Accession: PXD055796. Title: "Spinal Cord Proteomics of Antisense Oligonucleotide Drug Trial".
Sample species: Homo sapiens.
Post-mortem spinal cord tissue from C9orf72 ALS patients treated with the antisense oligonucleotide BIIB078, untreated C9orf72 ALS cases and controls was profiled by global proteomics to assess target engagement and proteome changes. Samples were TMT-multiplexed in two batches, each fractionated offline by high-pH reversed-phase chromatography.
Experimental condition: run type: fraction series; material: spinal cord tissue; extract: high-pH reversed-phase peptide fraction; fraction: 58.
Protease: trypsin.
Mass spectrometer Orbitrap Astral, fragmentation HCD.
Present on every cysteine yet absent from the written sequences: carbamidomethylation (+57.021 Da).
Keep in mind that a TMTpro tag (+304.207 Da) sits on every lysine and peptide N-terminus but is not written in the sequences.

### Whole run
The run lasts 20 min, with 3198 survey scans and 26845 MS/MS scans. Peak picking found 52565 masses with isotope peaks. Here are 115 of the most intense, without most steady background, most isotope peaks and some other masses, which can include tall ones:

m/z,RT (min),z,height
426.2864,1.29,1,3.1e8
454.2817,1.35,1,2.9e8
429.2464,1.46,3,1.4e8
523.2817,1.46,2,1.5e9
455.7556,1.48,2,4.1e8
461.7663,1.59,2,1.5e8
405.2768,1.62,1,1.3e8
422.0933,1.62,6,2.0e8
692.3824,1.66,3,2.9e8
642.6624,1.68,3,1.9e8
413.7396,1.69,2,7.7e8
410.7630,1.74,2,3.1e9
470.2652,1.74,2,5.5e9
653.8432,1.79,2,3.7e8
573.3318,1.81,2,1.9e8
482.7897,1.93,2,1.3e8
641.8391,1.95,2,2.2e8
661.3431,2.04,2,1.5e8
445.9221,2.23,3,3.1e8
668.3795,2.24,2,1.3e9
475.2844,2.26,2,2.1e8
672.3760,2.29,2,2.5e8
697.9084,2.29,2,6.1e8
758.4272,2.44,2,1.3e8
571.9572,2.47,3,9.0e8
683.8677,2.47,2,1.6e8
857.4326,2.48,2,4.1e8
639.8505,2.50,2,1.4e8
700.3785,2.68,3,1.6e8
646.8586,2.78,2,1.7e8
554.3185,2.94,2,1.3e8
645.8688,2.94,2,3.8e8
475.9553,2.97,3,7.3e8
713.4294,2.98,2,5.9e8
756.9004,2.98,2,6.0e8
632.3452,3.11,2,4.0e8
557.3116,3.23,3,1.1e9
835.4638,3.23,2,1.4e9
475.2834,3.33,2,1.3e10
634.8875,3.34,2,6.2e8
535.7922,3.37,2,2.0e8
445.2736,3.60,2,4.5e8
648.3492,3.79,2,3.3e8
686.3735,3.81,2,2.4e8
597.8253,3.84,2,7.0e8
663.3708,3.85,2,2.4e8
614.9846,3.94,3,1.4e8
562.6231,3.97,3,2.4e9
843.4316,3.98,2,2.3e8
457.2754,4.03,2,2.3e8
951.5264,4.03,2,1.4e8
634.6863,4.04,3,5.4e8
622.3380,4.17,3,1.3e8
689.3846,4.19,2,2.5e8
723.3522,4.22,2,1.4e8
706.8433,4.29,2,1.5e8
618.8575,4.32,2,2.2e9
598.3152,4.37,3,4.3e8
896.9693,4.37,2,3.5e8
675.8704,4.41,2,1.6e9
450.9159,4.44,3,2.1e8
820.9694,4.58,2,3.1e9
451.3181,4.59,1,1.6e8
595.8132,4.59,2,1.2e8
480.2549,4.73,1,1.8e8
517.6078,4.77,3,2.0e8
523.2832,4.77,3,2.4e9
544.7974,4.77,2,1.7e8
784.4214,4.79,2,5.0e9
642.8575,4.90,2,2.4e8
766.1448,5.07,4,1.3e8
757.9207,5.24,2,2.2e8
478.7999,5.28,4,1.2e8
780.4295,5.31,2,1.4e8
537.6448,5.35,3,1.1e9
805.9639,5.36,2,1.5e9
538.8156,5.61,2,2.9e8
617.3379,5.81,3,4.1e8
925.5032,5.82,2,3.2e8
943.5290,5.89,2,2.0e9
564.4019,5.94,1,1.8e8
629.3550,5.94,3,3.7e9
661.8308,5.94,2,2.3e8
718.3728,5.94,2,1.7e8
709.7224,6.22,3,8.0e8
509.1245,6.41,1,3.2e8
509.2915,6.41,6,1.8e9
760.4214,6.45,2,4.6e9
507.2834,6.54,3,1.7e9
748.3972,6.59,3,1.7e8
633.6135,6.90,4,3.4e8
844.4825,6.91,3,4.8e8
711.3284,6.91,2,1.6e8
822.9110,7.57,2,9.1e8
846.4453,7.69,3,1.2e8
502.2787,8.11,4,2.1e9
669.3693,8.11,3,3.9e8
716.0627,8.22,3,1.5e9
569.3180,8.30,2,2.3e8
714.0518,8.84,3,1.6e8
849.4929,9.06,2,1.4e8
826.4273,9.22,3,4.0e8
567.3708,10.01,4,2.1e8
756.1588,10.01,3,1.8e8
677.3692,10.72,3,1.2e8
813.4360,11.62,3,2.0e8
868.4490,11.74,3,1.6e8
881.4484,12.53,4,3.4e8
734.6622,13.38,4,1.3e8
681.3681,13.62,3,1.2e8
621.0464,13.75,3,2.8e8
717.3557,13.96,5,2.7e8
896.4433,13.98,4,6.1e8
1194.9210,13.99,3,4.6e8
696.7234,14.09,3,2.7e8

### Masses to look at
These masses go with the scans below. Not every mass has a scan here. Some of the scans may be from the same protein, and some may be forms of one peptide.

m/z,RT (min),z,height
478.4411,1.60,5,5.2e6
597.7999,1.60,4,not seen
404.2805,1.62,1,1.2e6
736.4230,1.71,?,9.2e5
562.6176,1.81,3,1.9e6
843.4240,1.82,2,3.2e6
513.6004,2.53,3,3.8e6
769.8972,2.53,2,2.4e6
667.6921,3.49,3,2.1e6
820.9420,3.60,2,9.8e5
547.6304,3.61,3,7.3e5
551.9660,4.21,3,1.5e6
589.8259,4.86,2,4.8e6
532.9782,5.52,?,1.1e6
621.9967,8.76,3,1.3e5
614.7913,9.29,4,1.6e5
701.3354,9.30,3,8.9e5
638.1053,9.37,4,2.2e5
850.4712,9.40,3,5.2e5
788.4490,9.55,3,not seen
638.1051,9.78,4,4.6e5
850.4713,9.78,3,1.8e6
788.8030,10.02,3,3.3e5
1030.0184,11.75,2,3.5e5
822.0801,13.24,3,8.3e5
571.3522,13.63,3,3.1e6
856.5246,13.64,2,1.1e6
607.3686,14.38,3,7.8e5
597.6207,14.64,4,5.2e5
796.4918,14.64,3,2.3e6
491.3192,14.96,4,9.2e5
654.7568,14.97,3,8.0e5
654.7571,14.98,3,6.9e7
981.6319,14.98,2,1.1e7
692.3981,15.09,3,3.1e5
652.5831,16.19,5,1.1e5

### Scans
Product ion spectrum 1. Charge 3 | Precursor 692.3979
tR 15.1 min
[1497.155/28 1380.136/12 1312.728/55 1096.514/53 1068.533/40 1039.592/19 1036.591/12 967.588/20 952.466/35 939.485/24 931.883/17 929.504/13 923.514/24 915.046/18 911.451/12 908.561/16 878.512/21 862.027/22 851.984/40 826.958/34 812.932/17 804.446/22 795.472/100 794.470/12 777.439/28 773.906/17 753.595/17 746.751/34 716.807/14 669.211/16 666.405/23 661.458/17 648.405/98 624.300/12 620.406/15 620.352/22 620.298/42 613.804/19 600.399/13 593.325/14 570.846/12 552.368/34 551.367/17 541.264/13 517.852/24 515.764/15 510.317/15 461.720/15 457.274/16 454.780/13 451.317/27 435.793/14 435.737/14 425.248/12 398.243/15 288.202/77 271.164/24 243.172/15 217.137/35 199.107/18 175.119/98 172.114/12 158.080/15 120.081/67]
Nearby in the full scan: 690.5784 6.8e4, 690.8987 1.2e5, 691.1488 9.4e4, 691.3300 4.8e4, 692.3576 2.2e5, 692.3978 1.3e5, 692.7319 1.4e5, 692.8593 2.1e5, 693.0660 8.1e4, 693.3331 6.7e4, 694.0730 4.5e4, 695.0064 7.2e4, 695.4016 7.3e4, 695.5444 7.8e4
Ions assigned: [(451.317, "y1"), (552.368, "y2"), (666.405, "y3"), (794.470, "y4"), (923.514, "y5"), (1036.591, "y6"), (648.405, "b3"), (795.472, "b4"), (908.561, "b5"), (1039.592, "b6"), (777.439, "y4-NH3"), (620.406, "a3"), (120.081, "immonium F")]
Peptide: PFVFLMIEQNTK (0.99)

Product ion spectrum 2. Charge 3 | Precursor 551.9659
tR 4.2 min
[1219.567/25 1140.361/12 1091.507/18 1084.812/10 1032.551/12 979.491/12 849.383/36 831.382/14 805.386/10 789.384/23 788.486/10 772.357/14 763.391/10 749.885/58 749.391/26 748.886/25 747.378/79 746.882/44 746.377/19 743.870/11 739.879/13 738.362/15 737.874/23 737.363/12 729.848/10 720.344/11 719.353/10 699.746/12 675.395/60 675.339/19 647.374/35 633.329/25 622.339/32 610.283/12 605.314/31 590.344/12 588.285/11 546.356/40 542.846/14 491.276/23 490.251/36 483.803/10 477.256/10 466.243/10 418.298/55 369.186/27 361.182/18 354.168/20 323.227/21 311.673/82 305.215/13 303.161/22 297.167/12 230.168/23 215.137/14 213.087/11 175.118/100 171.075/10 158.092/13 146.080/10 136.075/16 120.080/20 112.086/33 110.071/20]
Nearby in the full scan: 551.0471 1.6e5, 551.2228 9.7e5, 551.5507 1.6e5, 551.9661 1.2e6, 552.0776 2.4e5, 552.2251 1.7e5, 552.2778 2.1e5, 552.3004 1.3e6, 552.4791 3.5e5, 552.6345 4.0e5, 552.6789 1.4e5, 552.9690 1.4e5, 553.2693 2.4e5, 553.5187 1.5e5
Ions assigned: [(175.118, "y1"), (622.339, "y4"), (311.673, "y4++"), (737.363, "y5"), (369.186, "y5++"), (979.491, "y7"), (490.251, "y7++"), (418.298, "b1"), (546.356, "b2"), (675.395, "b3"), (788.486, "b4"), (1032.551, "b6"), (158.092, "y1-NH3"), (477.256, "y3-NH3"), (605.314, "y4-NH3"), (303.161, "y4-NH3++"), (719.353, "y5-H2O"), (720.344, "y5-NH3"), (849.383, "y6-NH3"), (1091.507, "y8-NH3"), (1219.567, "y9-NH3"), (610.283, "y9-NH3++"), (112.086, "immonium R-NH3"), (136.075, "immonium Y"), (305.215, "whole tag")]
Peptide: LQELEDQYRR (0.99)

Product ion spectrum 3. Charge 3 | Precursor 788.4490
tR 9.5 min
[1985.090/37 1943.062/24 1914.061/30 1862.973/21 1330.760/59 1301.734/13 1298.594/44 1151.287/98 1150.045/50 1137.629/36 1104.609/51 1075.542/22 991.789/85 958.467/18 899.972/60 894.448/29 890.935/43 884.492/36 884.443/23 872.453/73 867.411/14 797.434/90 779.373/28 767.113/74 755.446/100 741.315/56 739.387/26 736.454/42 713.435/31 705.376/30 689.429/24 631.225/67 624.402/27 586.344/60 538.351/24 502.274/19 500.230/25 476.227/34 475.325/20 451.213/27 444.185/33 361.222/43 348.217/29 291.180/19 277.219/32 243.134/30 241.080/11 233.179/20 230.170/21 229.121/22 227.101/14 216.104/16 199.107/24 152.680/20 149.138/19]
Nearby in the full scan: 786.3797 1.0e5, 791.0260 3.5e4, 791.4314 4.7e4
Ions assigned: nothing assigned
Peptide: not identified

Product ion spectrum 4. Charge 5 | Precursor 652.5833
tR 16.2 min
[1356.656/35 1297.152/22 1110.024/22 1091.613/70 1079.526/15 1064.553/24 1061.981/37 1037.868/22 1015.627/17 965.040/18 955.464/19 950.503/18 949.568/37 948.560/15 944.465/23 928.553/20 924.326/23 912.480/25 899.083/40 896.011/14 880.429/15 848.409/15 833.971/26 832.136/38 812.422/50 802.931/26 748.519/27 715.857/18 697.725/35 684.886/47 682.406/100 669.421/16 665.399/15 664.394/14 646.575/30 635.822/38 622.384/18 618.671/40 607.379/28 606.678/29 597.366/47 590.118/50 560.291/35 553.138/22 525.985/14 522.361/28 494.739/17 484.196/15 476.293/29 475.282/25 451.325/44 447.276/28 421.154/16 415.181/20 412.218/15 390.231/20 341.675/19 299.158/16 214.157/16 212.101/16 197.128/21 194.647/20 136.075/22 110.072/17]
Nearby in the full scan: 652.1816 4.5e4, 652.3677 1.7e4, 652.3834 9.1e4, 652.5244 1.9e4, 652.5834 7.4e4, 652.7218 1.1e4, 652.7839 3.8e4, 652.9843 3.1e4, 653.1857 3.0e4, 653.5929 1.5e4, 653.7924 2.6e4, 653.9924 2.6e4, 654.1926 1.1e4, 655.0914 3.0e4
Ions assigned: [(451.325, "y1"), (522.361, "y2"), (748.519, "y4"), (682.406, "b3"), (949.568, "b6"), (664.394, "b3-H2O"), (136.075, "immonium Y"), (665.399, "b3-H2O 13C")]
Peptide: ITYPLGLATLGATVCYPVQSVIIAK with an M+2 precursor (0.60)

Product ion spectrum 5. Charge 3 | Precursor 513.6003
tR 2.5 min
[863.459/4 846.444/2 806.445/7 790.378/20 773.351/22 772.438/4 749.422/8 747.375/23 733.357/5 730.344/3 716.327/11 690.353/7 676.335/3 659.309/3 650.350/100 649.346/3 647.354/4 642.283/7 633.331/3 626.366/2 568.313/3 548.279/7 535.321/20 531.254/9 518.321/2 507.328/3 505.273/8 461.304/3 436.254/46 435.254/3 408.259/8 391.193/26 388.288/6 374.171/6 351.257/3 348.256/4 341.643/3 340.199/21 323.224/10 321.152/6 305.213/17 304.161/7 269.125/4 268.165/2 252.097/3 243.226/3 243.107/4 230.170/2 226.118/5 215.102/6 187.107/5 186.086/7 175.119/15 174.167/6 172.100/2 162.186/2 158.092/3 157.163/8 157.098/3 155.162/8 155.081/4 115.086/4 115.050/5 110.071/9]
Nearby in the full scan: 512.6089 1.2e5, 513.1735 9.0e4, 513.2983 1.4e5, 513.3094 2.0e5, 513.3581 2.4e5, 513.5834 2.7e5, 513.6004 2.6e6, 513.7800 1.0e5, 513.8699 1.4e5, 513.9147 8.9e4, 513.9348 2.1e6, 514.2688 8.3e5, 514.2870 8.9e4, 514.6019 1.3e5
Ions assigned: [(175.119, "y1"), (304.161, "y2"), (391.193, "y3"), (548.279, "y4"), (676.335, "y5"), (733.357, "y6"), (790.378, "y7"), (436.254, "b1"), (535.321, "b2"), (650.350, "b3"), (749.422, "b4"), (806.445, "b5"), (863.459, "b6"), (158.092, "y1-NH3"), (531.254, "y4-NH3"), (659.309, "y5-NH3"), (716.327, "y6-NH3"), (773.351, "y7-NH3"), (408.259, "a1"), (507.328, "a2"), (115.050, "internal GG"), (157.098, "internal VG"), (186.086, "internal GQ"), (187.107, "internal VD-CO"), (215.102, "internal VD"), (243.107, "internal GGQ"), (305.213, "whole tag")]
Peptide: MVDVGGQR(cit)SER (0.90)

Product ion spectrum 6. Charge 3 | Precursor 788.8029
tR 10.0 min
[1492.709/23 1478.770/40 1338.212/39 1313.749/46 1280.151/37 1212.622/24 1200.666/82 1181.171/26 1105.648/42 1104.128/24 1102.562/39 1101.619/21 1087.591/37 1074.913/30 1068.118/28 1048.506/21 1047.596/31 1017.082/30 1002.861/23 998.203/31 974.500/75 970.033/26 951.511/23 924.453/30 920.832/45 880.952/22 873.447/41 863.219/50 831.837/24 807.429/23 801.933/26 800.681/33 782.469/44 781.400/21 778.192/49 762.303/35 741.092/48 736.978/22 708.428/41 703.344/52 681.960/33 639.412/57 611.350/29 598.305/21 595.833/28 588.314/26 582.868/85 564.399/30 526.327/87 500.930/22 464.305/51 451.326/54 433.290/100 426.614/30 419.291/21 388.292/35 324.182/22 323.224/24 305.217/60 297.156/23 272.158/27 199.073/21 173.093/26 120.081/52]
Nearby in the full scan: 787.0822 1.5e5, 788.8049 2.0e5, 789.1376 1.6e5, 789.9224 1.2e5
Ions assigned: [(703.344, "y6"), (873.447, "y8"), (974.500, "y9"), (1087.591, "y10"), (1200.666, "y11"), (1313.749, "y12"), (433.290, "b2++"), (526.327, "b3++"), (582.868, "b4++"), (639.412, "b5++"), (272.158, "internal LTG")]
Peptide: QKWLLLTGISAQQNR (0.99)

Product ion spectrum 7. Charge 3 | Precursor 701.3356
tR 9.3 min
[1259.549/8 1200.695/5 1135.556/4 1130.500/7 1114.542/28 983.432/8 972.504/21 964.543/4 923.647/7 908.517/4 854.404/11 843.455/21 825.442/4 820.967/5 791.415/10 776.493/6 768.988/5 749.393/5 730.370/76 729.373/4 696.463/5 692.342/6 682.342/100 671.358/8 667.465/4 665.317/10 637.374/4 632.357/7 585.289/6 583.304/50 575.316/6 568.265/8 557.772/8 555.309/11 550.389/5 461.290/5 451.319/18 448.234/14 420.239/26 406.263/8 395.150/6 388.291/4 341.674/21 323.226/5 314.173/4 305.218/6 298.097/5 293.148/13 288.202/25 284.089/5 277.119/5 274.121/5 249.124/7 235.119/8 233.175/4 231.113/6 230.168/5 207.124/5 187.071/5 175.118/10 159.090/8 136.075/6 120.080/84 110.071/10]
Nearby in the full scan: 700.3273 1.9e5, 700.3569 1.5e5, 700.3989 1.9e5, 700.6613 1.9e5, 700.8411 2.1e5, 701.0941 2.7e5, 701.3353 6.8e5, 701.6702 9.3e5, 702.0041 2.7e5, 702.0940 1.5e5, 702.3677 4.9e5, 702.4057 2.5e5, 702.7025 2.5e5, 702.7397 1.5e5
Ions assigned: [(175.118, "y1"), (288.202, "y2"), (448.234, "y3"), (585.289, "y4"), (293.148, "y4++"), (682.342, "y5"), (341.674, "y5++"), (983.432, "y8"), (1130.500, "y9"), (1259.549, "y10"), (420.239, "b1"), (583.304, "b2"), (730.370, "b3"), (843.455, "b4"), (972.504, "b5"), (568.265, "y4-NH3"), (665.317, "y5-NH3"), (825.442, "b4-H2O"), (555.309, "a2"), (187.071, "internal EG"), (207.124, "internal PH-CO"), (235.119, "internal PH"), (249.124, "internal EF-CO"), (274.121, "internal CL"), (277.119, "internal EF"), (298.097, "internal HC"), (395.150, "internal PHC"), (110.071, "immonium H"), (120.080, "immonium F"), (136.075, "immonium Y")]
Peptide: DYFLEFEGDPHCLR (0.99)

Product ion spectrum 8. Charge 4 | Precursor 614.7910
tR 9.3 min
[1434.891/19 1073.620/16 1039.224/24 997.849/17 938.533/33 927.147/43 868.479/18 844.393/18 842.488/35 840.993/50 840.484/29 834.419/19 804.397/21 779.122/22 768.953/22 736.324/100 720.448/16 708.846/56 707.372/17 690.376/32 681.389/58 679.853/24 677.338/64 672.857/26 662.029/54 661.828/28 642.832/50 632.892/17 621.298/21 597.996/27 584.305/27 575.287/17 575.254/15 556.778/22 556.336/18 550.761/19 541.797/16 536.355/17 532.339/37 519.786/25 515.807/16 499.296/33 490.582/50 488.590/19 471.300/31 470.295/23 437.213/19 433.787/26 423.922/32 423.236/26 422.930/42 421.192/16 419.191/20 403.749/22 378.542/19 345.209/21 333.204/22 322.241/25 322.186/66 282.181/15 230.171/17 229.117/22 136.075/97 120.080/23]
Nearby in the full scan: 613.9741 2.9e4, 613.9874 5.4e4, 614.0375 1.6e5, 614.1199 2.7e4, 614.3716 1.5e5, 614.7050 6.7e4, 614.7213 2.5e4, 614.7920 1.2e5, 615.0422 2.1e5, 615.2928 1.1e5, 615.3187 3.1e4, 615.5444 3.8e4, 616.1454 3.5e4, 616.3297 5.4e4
Ions assigned: [(322.186, "y2"), (437.213, "y3"), (621.298, "y5"), (736.324, "y6"), (499.296, "b2"), (403.749, "b5++"), (541.797, "b7++"), (642.832, "b9++"), (471.300, "a2"), (584.305, "internal PPLEF"), (120.080, "immonium F"), (136.075, "immonium Y")]
Peptide: GHPPLEFSDCYLDSPDFR (0.90)

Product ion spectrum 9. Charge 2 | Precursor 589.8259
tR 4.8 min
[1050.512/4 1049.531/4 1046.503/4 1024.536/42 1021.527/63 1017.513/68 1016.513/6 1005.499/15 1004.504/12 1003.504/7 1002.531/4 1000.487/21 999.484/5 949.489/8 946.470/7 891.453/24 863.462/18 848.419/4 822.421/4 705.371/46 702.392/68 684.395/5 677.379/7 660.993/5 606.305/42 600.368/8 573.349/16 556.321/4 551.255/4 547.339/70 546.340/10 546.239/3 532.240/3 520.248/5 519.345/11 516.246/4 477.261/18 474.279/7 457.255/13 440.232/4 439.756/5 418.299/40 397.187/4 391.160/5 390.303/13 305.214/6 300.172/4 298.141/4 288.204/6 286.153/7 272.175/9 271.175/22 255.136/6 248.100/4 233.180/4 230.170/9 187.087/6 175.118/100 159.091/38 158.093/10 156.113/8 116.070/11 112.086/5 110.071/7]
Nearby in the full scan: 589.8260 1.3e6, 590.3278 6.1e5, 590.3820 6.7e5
Ions assigned: [(175.118, "y1"), (288.204, "y2"), (474.279, "y3"), (573.349, "y4"), (702.392, "y5"), (477.261, "b2"), (606.305, "b3"), (705.371, "b4"), (891.453, "b5"), (158.093, "y1-NH3"), (271.175, "y2-NH3"), (457.255, "y3-NH3"), (556.321, "y4-NH3"), (677.379, "a4"), (272.175, "internal WL-CO"), (286.153, "internal VW"), (300.172, "internal WL"), (112.086, "immonium R-NH3"), (159.091, "immonium W"), (305.214, "whole tag")]
Peptide: GDEVWLR (0.99)

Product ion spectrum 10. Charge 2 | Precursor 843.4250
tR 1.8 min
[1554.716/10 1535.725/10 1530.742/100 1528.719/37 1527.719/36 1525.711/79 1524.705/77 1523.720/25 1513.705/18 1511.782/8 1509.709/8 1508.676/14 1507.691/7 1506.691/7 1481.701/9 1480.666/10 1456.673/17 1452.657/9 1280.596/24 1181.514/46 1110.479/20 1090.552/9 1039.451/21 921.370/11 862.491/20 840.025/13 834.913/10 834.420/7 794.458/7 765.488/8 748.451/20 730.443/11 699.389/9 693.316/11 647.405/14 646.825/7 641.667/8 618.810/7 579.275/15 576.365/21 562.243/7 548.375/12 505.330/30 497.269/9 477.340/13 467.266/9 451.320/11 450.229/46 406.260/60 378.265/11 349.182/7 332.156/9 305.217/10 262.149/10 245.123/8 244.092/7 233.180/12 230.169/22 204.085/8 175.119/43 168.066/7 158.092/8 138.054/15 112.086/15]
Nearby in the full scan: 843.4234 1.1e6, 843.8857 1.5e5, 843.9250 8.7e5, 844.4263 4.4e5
Ions assigned: [(175.119, "y1"), (262.149, "y2"), (349.182, "y3"), (450.229, "y4"), (579.275, "y5"), (693.316, "y6"), (1039.451, "y9"), (1110.479, "y10"), (1181.514, "y11"), (1280.596, "y12"), (406.260, "b1"), (505.330, "b2"), (576.365, "b3"), (647.405, "b4"), (748.451, "b5"), (862.491, "b6"), (158.092, "y1-NH3"), (245.123, "y2-NH3"), (332.156, "y3-NH3"), (562.243, "y5-NH3"), (921.370, "y8-NH3"), (730.443, "b5-H2O"), (1090.552, "b8-NH3"), (378.265, "a1"), (477.340, "a2"), (548.375, "a3"), (834.420, "precursor-H2O++"), (834.913, "precursor-NH3++"), (244.092, "internal NE"), (112.086, "immonium R-NH3")]
Peptide: TVAATNMNETSSR (0.99)

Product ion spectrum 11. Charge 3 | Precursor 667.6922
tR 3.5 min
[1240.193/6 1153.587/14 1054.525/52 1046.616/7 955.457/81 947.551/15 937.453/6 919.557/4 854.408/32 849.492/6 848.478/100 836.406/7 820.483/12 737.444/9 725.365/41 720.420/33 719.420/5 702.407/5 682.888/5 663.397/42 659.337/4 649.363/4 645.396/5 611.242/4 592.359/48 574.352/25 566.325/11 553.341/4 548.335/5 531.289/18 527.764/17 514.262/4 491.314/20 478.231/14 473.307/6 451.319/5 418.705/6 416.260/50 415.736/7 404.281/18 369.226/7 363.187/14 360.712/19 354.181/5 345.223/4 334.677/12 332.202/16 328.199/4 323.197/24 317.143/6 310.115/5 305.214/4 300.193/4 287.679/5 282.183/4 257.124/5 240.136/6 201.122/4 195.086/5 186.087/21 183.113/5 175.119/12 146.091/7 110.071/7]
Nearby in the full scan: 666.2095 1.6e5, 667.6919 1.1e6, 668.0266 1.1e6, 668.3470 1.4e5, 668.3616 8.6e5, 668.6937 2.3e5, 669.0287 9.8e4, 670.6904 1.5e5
Ions assigned: [(175.119, "y1"), (345.223, "y3"), (416.260, "y4"), (531.289, "y5"), (334.677, "y6++"), (725.365, "y7"), (363.187, "y7++"), (854.408, "y8"), (955.457, "y9"), (478.231, "y9++"), (1054.525, "y10"), (527.764, "y10++"), (1153.587, "y11"), (404.281, "b1"), (491.314, "b2"), (592.359, "b3"), (663.397, "b4"), (720.420, "b5"), (848.478, "b6"), (947.551, "b7"), (1046.616, "b8"), (328.199, "y3-NH3"), (514.262, "y5-NH3"), (354.181, "y7-H2O++"), (836.406, "y8-H2O"), (418.705, "y8-H2O++"), (937.453, "y9-H2O"), (473.307, "b2-H2O"), (574.352, "b3-H2O"), (645.396, "b4-H2O"), (702.407, "b5-H2O"), (820.483, "a6"), (183.113, "internal VT-H2O"), (186.087, "internal GQ"), (195.086, "internal GH"), (201.122, "internal VT"), (257.124, "internal AGQ"), (282.183, "internal VVT-H2O"), (300.193, "internal VVT"), (310.115, "internal GHD"), (317.143, "internal STAG"), (110.071, "immonium H"), (305.214, "whole tag")]
Peptide: VSTAGQVVTEGHDAGLR (0.99)

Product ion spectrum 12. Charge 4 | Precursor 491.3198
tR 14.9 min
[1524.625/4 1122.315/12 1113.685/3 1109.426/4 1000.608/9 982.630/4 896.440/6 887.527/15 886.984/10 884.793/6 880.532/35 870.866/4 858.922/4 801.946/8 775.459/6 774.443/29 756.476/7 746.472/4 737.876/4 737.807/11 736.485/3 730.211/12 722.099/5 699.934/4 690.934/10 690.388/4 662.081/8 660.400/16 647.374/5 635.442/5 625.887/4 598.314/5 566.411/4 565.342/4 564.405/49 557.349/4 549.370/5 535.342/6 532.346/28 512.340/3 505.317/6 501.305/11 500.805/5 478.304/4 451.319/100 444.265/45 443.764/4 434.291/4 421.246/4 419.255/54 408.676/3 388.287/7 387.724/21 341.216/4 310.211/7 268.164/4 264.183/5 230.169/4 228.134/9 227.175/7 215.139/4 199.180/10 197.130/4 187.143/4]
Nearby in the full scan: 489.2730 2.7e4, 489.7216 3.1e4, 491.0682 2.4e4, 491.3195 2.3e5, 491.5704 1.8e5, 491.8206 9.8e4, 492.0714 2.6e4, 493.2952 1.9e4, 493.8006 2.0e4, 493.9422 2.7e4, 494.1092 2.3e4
Ions assigned: [(451.319, "y1"), (564.405, "y2"), (635.442, "y3"), (736.485, "y4"), (419.255, "b1"), (532.346, "b2"), (660.400, "b3"), (774.443, "b4"), (887.527, "b5"), (1000.608, "b6"), (1113.685, "b7"), (434.291, "y1-NH3"), (187.143, "internal LT-CO"), (197.130, "internal LT-H2O"), (199.180, "internal LL-CO"), (215.139, "internal LT"), (227.175, "internal LL"), (228.134, "internal NL"), (341.216, "internal NLL")]
Peptide: NLQNLLILTAIK (0.99)

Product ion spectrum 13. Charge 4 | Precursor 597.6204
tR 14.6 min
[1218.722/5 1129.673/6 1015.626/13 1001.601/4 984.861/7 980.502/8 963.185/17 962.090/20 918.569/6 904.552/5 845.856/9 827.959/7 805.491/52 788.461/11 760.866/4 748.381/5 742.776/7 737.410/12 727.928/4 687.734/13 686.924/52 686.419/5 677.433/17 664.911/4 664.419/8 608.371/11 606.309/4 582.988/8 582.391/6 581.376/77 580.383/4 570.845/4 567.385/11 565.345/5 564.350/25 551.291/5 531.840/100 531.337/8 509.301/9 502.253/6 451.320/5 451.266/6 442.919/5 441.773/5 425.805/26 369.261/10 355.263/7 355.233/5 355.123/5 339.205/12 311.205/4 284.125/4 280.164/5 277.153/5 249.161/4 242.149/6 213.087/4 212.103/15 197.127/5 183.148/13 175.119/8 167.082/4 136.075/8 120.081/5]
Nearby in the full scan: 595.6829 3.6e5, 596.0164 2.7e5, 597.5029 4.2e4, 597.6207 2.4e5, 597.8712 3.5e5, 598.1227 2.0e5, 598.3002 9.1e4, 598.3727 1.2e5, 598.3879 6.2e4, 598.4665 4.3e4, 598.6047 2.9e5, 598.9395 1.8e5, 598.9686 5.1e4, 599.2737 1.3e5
Ions assigned: [(175.119, "y1"), (451.266, "y3"), (564.350, "y4"), (677.433, "y5"), (805.491, "y6"), (918.569, "y7"), (1015.626, "y8"), (1129.673, "y9"), (565.345, "y9++"), (369.261, "b1++"), (425.805, "b2++"), (531.840, "b4++"), (581.376, "b5++"), (686.924, "b7++"), (788.461, "y6-NH3"), (197.127, "internal VP"), (212.103, "internal PN"), (213.087, "internal PD"), (242.149, "internal LQ"), (249.161, "internal LY-CO"), (277.153, "internal LY"), (339.205, "internal PLQ"), (355.233, "internal LQI"), (136.075, "immonium Y")]
Peptide: KLPDVPNPLQILYIR (0.99)

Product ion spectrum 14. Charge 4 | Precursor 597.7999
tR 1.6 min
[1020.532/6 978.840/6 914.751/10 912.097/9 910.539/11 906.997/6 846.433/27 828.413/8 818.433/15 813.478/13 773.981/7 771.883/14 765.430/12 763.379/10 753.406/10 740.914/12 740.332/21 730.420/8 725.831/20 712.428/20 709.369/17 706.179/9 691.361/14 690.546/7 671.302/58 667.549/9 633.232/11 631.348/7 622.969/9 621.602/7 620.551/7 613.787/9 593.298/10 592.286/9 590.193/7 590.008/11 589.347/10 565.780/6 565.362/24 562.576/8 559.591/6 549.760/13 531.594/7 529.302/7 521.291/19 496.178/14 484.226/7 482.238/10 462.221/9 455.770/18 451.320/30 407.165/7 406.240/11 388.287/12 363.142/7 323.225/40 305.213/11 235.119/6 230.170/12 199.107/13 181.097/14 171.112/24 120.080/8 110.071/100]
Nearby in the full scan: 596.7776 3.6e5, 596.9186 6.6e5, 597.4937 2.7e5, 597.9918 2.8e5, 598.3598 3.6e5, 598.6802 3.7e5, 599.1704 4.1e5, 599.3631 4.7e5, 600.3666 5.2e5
Ions assigned: [(451.320, "y1"), (565.362, "y2"), (712.428, "y3"), (813.478, "y4"), (910.539, "y5"), (455.770, "y5++"), (771.883, "y10++"), (521.291, "b2"), (709.369, "b4"), (846.433, "b5"), (549.760, "b7++"), (613.787, "b8++"), (671.302, "b9++"), (559.591, "b12+++"), (691.361, "b4-H2O"), (828.413, "b5-H2O"), (818.433, "a5"), (593.298, "precursor-H2O++++"), (171.112, "internal PT-CO"), (181.097, "internal PT-H2O"), (199.107, "internal PT"), (235.119, "internal HP"), (496.178, "internal HDQD"), (110.071, "immonium H"), (120.080, "immonium F"), (305.213, "whole tag")]
Peptide: TDTSHHDQDHPTFNK (0.99)

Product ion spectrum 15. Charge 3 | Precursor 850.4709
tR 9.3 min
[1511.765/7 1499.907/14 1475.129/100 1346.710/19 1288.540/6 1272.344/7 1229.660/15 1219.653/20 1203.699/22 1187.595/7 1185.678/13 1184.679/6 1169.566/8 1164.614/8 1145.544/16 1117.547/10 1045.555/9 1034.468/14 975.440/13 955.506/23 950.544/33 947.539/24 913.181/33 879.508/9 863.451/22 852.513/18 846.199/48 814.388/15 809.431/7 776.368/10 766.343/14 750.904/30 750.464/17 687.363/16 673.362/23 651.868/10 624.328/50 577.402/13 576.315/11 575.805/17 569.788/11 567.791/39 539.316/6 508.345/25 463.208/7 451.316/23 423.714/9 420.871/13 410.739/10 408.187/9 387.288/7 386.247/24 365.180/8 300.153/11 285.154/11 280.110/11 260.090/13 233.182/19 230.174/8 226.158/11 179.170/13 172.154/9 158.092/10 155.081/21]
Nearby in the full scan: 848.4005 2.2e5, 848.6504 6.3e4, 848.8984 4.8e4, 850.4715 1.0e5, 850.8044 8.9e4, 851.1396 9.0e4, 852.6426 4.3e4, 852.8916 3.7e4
Ions assigned: [(451.316, "y1"), (508.345, "y2"), (750.464, "y4"), (879.508, "y5"), (950.544, "y6"), (1203.699, "y9"), (863.451, "b5"), (567.791, "b8++"), (624.328, "b9++"), (1346.710, "b10"), (750.904, "b12++"), (1185.678, "y9-H2O"), (423.714, "b5-NH3++"), (1117.547, "b8-NH3"), (1229.660, "b9-H2O"), (300.153, "internal VAE")]
Peptide: GRDTEAAELVPGVAELEGK (0.99)

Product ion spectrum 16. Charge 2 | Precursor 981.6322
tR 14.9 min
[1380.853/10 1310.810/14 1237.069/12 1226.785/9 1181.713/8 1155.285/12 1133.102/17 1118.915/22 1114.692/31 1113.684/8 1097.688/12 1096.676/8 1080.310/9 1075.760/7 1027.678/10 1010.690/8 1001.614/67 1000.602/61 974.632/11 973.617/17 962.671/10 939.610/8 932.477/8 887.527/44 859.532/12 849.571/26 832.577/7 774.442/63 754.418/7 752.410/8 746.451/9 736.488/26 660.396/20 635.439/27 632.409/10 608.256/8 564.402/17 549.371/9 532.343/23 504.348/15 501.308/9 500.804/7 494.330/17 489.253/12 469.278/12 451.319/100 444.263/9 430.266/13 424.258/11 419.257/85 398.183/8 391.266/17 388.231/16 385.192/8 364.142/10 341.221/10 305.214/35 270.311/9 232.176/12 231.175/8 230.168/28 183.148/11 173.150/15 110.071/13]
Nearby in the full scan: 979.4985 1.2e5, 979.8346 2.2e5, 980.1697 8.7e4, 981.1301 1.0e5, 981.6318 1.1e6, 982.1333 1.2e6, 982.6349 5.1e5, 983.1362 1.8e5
Same neutral mass as scan 12, in a different charge state and at about the same time. Shared peaks include scan 12's b4, b5, b6, b7, y1, y2, y3 and y4.
Ions assigned: [(451.319, "y1"), (564.402, "y2"), (635.439, "y3"), (736.488, "y4"), (849.571, "y5"), (962.671, "y6"), (419.257, "b1"), (532.343, "b2"), (660.396, "b3"), (774.442, "b4"), (887.527, "b5"), (1000.602, "b6"), (1113.684, "b7"), (1226.785, "b8"), (1096.676, "b7-NH3"), (1310.810, "b9-NH3"), (1380.853, "b10-H2O"), (391.266, "a1"), (504.348, "a2"), (632.409, "a3"), (746.451, "a4"), (859.532, "a5"), (341.221, "internal NLL"), (469.278, "internal LQNL"), (305.214, "whole tag"), (1001.614, "b6 13C")]
Peptide: NLQNLLILTAIK (0.99)

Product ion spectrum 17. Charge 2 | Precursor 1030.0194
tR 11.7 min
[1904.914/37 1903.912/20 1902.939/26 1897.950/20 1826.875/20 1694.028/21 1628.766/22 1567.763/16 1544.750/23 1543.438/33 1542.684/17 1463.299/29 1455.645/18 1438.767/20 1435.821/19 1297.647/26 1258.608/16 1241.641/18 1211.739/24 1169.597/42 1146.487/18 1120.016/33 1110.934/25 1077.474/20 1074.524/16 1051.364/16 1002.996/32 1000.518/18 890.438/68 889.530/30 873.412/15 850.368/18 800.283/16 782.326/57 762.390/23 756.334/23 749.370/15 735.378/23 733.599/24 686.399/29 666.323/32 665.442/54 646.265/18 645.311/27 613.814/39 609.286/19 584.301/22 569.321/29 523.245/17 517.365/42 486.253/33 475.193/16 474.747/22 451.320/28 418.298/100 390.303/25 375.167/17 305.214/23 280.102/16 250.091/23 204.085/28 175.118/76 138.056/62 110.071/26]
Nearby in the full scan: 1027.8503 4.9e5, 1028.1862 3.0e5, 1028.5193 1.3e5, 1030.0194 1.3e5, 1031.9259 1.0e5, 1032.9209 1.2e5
Ions assigned: [(175.118, "y1"), (762.390, "y6"), (890.438, "y7"), (1455.645, "y12"), (1542.684, "y13"), (418.298, "b1"), (517.365, "b2"), (1169.597, "b8"), (1297.647, "b9"), (873.412, "y7-NH3"), (390.303, "a1"), (305.214, "whole tag")]
Peptide: LVSSSEFDQVLMEDR (0.70)

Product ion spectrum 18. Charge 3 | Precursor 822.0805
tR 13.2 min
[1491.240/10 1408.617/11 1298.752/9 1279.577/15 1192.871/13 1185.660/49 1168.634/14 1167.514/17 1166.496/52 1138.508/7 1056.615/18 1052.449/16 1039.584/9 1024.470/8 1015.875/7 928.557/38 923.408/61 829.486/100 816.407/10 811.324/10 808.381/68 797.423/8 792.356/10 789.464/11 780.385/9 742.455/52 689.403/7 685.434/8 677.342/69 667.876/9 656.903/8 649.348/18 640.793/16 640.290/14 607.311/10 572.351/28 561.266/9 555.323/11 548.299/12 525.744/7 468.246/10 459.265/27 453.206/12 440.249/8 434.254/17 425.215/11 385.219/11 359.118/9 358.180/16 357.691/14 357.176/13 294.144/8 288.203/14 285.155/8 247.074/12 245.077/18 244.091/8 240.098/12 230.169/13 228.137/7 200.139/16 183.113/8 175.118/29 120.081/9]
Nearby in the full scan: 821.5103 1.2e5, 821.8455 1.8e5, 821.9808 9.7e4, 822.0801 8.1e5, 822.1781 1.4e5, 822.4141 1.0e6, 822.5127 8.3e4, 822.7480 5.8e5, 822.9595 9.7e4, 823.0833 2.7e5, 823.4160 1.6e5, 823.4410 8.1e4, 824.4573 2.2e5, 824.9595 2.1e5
Ions assigned: [(175.118, "y1"), (288.203, "y2"), (459.265, "y4"), (572.351, "y5"), (685.434, "y6"), (742.455, "y7"), (829.486, "y8"), (928.557, "y9"), (1056.615, "y10"), (1185.660, "y11"), (1298.752, "y12"), (434.254, "b1"), (548.299, "b2"), (677.342, "b3"), (808.381, "b4"), (923.408, "b5"), (1052.449, "b6"), (1166.496, "b7"), (1279.577, "b8"), (1408.617, "b9"), (385.219, "y3-NH3"), (555.323, "y5-NH3"), (1039.584, "y10-NH3"), (1168.634, "y11-NH3"), (649.348, "a3"), (780.385, "a4"), (816.407, "precursor-NH3+++"), (244.091, "internal NE"), (245.077, "internal DE"), (247.074, "internal MD"), (285.155, "internal IGN"), (357.176, "internal ENL"), (359.118, "internal DEN")]
Peptide: ENEMDENLEQVSGIIGNLR (0.99)

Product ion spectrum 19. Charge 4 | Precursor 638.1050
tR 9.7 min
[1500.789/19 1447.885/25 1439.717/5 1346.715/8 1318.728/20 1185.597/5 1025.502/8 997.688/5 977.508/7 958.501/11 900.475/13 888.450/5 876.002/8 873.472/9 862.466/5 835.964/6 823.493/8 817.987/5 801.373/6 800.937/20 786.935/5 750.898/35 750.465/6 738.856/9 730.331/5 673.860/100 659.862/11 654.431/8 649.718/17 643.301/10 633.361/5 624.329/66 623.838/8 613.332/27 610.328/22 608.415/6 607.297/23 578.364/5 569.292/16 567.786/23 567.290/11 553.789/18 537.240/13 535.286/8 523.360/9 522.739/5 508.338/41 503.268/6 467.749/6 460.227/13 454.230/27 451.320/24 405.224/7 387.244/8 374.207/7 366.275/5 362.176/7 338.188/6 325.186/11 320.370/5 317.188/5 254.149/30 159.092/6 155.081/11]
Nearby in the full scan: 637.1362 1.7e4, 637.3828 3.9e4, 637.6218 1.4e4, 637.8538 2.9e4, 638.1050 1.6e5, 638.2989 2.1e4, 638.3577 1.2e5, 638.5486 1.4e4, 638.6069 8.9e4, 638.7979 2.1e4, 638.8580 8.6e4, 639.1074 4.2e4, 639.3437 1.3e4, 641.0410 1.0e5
The same neutral mass as scan 15, in a different charge state and at about the same time. Recurring here: that scan's b8++, b9++, b10, b12++, y1, y2 and y4.
Ions assigned: [(451.320, "y1"), (508.338, "y2"), (750.465, "y4"), (633.361, "b3"), (317.188, "b3++"), (467.749, "b6++"), (503.268, "b7++"), (567.786, "b8++"), (624.329, "b9++"), (1346.715, "b10"), (673.860, "b10++"), (1500.789, "b12"), (750.898, "b12++"), (835.964, "b14++"), (900.475, "b15++"), (1318.728, "a10"), (155.081, "internal PG"), (254.149, "internal VPG"), (325.186, "internal PGVA"), (454.230, "internal PGVAE")]
Peptide: GRDTEAAELVPGVAELEGK (0.99)

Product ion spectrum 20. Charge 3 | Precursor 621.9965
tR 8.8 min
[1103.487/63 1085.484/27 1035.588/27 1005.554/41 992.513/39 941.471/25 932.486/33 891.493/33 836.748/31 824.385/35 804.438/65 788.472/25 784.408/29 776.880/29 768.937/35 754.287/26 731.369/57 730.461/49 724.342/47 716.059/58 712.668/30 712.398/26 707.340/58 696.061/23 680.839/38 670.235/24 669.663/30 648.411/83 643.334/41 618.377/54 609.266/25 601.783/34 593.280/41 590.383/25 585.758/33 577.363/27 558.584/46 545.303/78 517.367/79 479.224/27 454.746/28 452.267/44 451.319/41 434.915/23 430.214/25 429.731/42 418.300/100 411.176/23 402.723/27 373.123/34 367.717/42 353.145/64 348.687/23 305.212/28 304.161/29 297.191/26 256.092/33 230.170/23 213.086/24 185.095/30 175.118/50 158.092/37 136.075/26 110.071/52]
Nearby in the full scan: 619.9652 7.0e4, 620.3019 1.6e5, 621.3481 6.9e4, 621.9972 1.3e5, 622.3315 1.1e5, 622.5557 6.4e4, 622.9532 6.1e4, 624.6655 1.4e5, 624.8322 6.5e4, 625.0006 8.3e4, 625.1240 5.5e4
Ions assigned: [(175.118, "y1"), (304.161, "y2"), (545.303, "y4"), (731.369, "y6"), (430.214, "y7++"), (1103.487, "y9"), (418.300, "b1"), (517.367, "b2"), (648.411, "b3"), (1005.554, "b6"), (158.092, "y1-NH3"), (1085.484, "y9-H2O"), (932.486, "precursor++"), (305.212, "whole tag")]
Peptide: LVMLDEQGEQLER (0.99)

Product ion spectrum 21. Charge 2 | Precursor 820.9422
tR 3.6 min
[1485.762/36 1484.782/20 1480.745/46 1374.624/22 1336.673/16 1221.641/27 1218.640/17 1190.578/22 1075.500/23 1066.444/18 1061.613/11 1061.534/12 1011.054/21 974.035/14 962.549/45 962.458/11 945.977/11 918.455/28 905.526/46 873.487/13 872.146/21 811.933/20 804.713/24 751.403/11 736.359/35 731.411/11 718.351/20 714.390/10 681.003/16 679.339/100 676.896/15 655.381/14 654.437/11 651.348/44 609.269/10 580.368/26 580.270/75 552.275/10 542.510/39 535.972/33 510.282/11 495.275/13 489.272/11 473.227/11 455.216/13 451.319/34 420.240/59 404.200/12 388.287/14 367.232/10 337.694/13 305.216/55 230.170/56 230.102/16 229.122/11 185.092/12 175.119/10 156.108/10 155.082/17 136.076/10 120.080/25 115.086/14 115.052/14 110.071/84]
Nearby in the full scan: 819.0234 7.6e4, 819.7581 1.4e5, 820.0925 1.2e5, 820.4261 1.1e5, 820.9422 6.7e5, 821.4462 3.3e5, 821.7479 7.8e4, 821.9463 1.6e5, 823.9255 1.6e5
Ions assigned: [(451.319, "y1"), (580.368, "y2"), (905.526, "y5"), (962.549, "y6"), (1061.613, "y7"), (1221.641, "y8"), (420.240, "b1"), (580.270, "b2"), (679.339, "b3"), (736.359, "b4"), (962.458, "b6"), (1061.534, "b7"), (1190.578, "b8"), (718.351, "b4-H2O"), (552.275, "a2"), (651.348, "a3"), (811.933, "precursor-H2O++"), (455.216, "internal PEVE"), (305.216, "whole tag")]
Peptide: DCVGPEVEK (0.99)

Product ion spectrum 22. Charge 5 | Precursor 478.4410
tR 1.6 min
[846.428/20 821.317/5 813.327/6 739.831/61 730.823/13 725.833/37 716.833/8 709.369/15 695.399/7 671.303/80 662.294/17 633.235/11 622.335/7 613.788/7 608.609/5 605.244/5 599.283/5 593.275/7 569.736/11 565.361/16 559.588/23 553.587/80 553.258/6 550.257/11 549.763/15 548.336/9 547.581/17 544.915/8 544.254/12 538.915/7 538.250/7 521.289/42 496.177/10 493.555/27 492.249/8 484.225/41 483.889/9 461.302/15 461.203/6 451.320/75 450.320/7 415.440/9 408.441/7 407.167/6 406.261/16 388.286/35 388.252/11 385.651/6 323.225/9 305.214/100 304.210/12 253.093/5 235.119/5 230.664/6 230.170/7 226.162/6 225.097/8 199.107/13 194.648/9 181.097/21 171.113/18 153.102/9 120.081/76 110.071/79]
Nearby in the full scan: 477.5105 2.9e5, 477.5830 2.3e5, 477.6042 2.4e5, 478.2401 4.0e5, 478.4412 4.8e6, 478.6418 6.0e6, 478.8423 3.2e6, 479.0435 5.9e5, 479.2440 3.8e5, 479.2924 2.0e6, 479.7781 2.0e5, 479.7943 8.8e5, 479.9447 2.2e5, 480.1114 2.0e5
The same neutral mass as scan 14, at another charge and at about the same time. Recurring here: scan 14's b4, b5, b7++, b8++, b9++, b12+++, y1 and y2.
Ions assigned: [(451.320, "y1"), (226.162, "y1++"), (565.361, "y2"), (406.261, "b1"), (521.289, "b2"), (622.335, "b3"), (709.369, "b4"), (846.428, "b5"), (492.249, "b6++"), (549.763, "b7++"), (613.788, "b8++"), (671.303, "b9++"), (739.831, "b10++"), (493.555, "b10+++"), (559.588, "b12+++"), (608.609, "b13+++"), (548.336, "y2-NH3"), (695.399, "y3-NH3"), (662.294, "b9-H2O++"), (730.823, "b10-H2O++"), (171.113, "internal PT-CO"), (181.097, "internal PT-H2O"), (199.107, "internal PT"), (225.097, "internal SH"), (235.119, "internal HP"), (253.093, "internal HD"), (496.177, "internal HDQD"), (110.071, "immonium H"), (120.081, "immonium F"), (305.214, "whole tag")]
Peptide: TDTSHHDQDHPTFNK (0.99)

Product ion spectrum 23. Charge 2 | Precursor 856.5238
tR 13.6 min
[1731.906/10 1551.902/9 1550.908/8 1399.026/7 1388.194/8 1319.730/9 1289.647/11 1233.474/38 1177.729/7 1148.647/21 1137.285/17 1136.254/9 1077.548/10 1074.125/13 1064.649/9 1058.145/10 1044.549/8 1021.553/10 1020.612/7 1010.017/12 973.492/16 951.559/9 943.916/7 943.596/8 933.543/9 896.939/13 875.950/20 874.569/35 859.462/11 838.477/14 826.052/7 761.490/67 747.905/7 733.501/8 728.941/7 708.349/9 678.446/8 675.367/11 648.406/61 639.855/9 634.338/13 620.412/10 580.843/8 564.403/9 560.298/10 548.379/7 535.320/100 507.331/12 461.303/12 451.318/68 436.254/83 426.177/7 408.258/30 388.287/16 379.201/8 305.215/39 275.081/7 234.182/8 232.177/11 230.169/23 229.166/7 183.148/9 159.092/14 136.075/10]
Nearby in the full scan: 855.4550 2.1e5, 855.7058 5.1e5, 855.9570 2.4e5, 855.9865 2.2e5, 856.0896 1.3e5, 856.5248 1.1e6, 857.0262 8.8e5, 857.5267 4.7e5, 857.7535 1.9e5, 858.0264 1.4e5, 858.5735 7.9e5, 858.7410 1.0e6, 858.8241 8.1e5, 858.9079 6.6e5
Ions assigned: [(451.318, "y1"), (564.403, "y2"), (678.446, "y3"), (838.477, "y4"), (951.559, "y5"), (1064.649, "y6"), (1177.729, "y7"), (436.254, "b1"), (535.320, "b2"), (648.406, "b3"), (761.490, "b4"), (874.569, "b5"), (1148.647, "b7"), (408.258, "a1"), (507.331, "a2"), (620.412, "a3"), (275.081, "internal CN"), (305.215, "whole tag")]
Peptide: MVILLCNLK (0.99)

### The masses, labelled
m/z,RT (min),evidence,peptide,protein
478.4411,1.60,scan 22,TDTSHHDQDHPTFNK,SERPINA1
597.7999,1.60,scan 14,TDTSHHDQDHPTFNK,SERPINA1
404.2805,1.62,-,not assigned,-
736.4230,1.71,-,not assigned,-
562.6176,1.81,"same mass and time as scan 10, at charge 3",TVAATNMNETSSR,KIF1A (or a close relative)
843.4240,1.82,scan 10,TVAATNMNETSSR,KIF1A (or a close relative)
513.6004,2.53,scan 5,MVDVGGQR(cit)SER,GNA13 (or a close relative)
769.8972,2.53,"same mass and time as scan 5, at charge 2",MVDVGGQR(cit)SER,GNA13 (or a close relative)
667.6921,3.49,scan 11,VSTAGQVVTEGHDAGLR,PRX
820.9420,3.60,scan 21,DCVGPEVEK,PGK1
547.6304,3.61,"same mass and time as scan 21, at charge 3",DCVGPEVEK,PGK1
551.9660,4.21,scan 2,LQELEDQYRR,KIF1A
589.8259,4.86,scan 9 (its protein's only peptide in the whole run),GDEVWLR,C1QTNF3 (rests on one peptide)
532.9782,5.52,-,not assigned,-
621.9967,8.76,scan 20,LVMLDEQGEQLER,SNAP25
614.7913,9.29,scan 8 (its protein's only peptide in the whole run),GHPPLEFSDCYLDSPDFR,OPHN1 (rests on one peptide)
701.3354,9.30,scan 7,DYFLEFEGDPHCLR,GNA13
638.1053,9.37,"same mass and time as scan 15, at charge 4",GRDTEAAELVPGVAELEGK,PRX
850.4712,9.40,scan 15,GRDTEAAELVPGVAELEGK,PRX
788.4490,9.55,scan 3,not assigned,-
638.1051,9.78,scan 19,GRDTEAAELVPGVAELEGK,PRX
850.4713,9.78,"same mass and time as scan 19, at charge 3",GRDTEAAELVPGVAELEGK,PRX
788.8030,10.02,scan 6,QKWLLLTGISAQQNR,CLTC
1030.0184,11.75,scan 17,LVSSSEFDQVLMEDR (uncertain),"GNA13, if the peptide is right"
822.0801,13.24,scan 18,ENEMDENLEQVSGIIGNLR,SNAP25
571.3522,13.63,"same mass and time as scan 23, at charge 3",MVILLCNLK,AIMP1
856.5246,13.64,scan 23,MVILLCNLK,AIMP1
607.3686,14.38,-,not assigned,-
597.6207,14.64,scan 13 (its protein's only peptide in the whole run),KLPDVPNPLQILYIR,FLAD1 (rests on one peptide)
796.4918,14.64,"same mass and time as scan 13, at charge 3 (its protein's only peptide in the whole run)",KLPDVPNPLQILYIR,FLAD1 (rests on one peptide)
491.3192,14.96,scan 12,NLQNLLILTAIK,CLTC (or a close relative)
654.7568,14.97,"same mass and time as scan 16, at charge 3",NLQNLLILTAIK,CLTC (or a close relative)
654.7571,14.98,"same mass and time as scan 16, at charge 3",NLQNLLILTAIK,CLTC (or a close relative)
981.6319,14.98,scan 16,NLQNLLILTAIK,CLTC (or a close relative)
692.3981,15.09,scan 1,PFVFLMIEQNTK,SERPINA1
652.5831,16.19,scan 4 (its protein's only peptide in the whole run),ITYPLGLATLGATVCYPVQSVIIAK with an M+2 precursor (uncertain),"APOOL, if the peptide is right (rests on one peptide)"

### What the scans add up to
- Scans 1, 14 and 22: 2 peptides of Alpha-1-antitrypsin (SERPINA1, P01009). These scans cover residues 35-49 and 393-404 of its 418 residues.
- Scans 2 and 10: 2 peptides of Kinesin-like protein KIF1A (KIF1A, Q12756). These scans cover residues 204-216 and 642-651 of its 1690 residues. 1 of the peptides could also come from a close relative.
- Scans 5 and 7: 2 peptides of Guanine nucleotide-binding protein subunit alpha-13 (GNA13, Q14344). These scans cover residues 220-230 and 307-320 of its 377 residues. 1 of the peptides could also come from a close relative. Scan 17 may belong here too.
- Scans 6, 12 and 16: 2 peptides of Clathrin heavy chain 1 (CLTC, Q00610). These scans cover residues 162-176 and 1023-1034 of its 1675 residues. 1 of the peptides could also come from a close relative.
- Scans 11, 15 and 19: 2 peptides of Periaxin (PRX, Q9BXM0). These scans cover residues 1030-1048 and 1128-1144 of its 1461 residues.
- Scans 18 and 20: 2 peptides of Synaptosomal-associated protein 25 (SNAP25, P60880). These scans cover residues 47-59 and 143-161 of its 206 residues.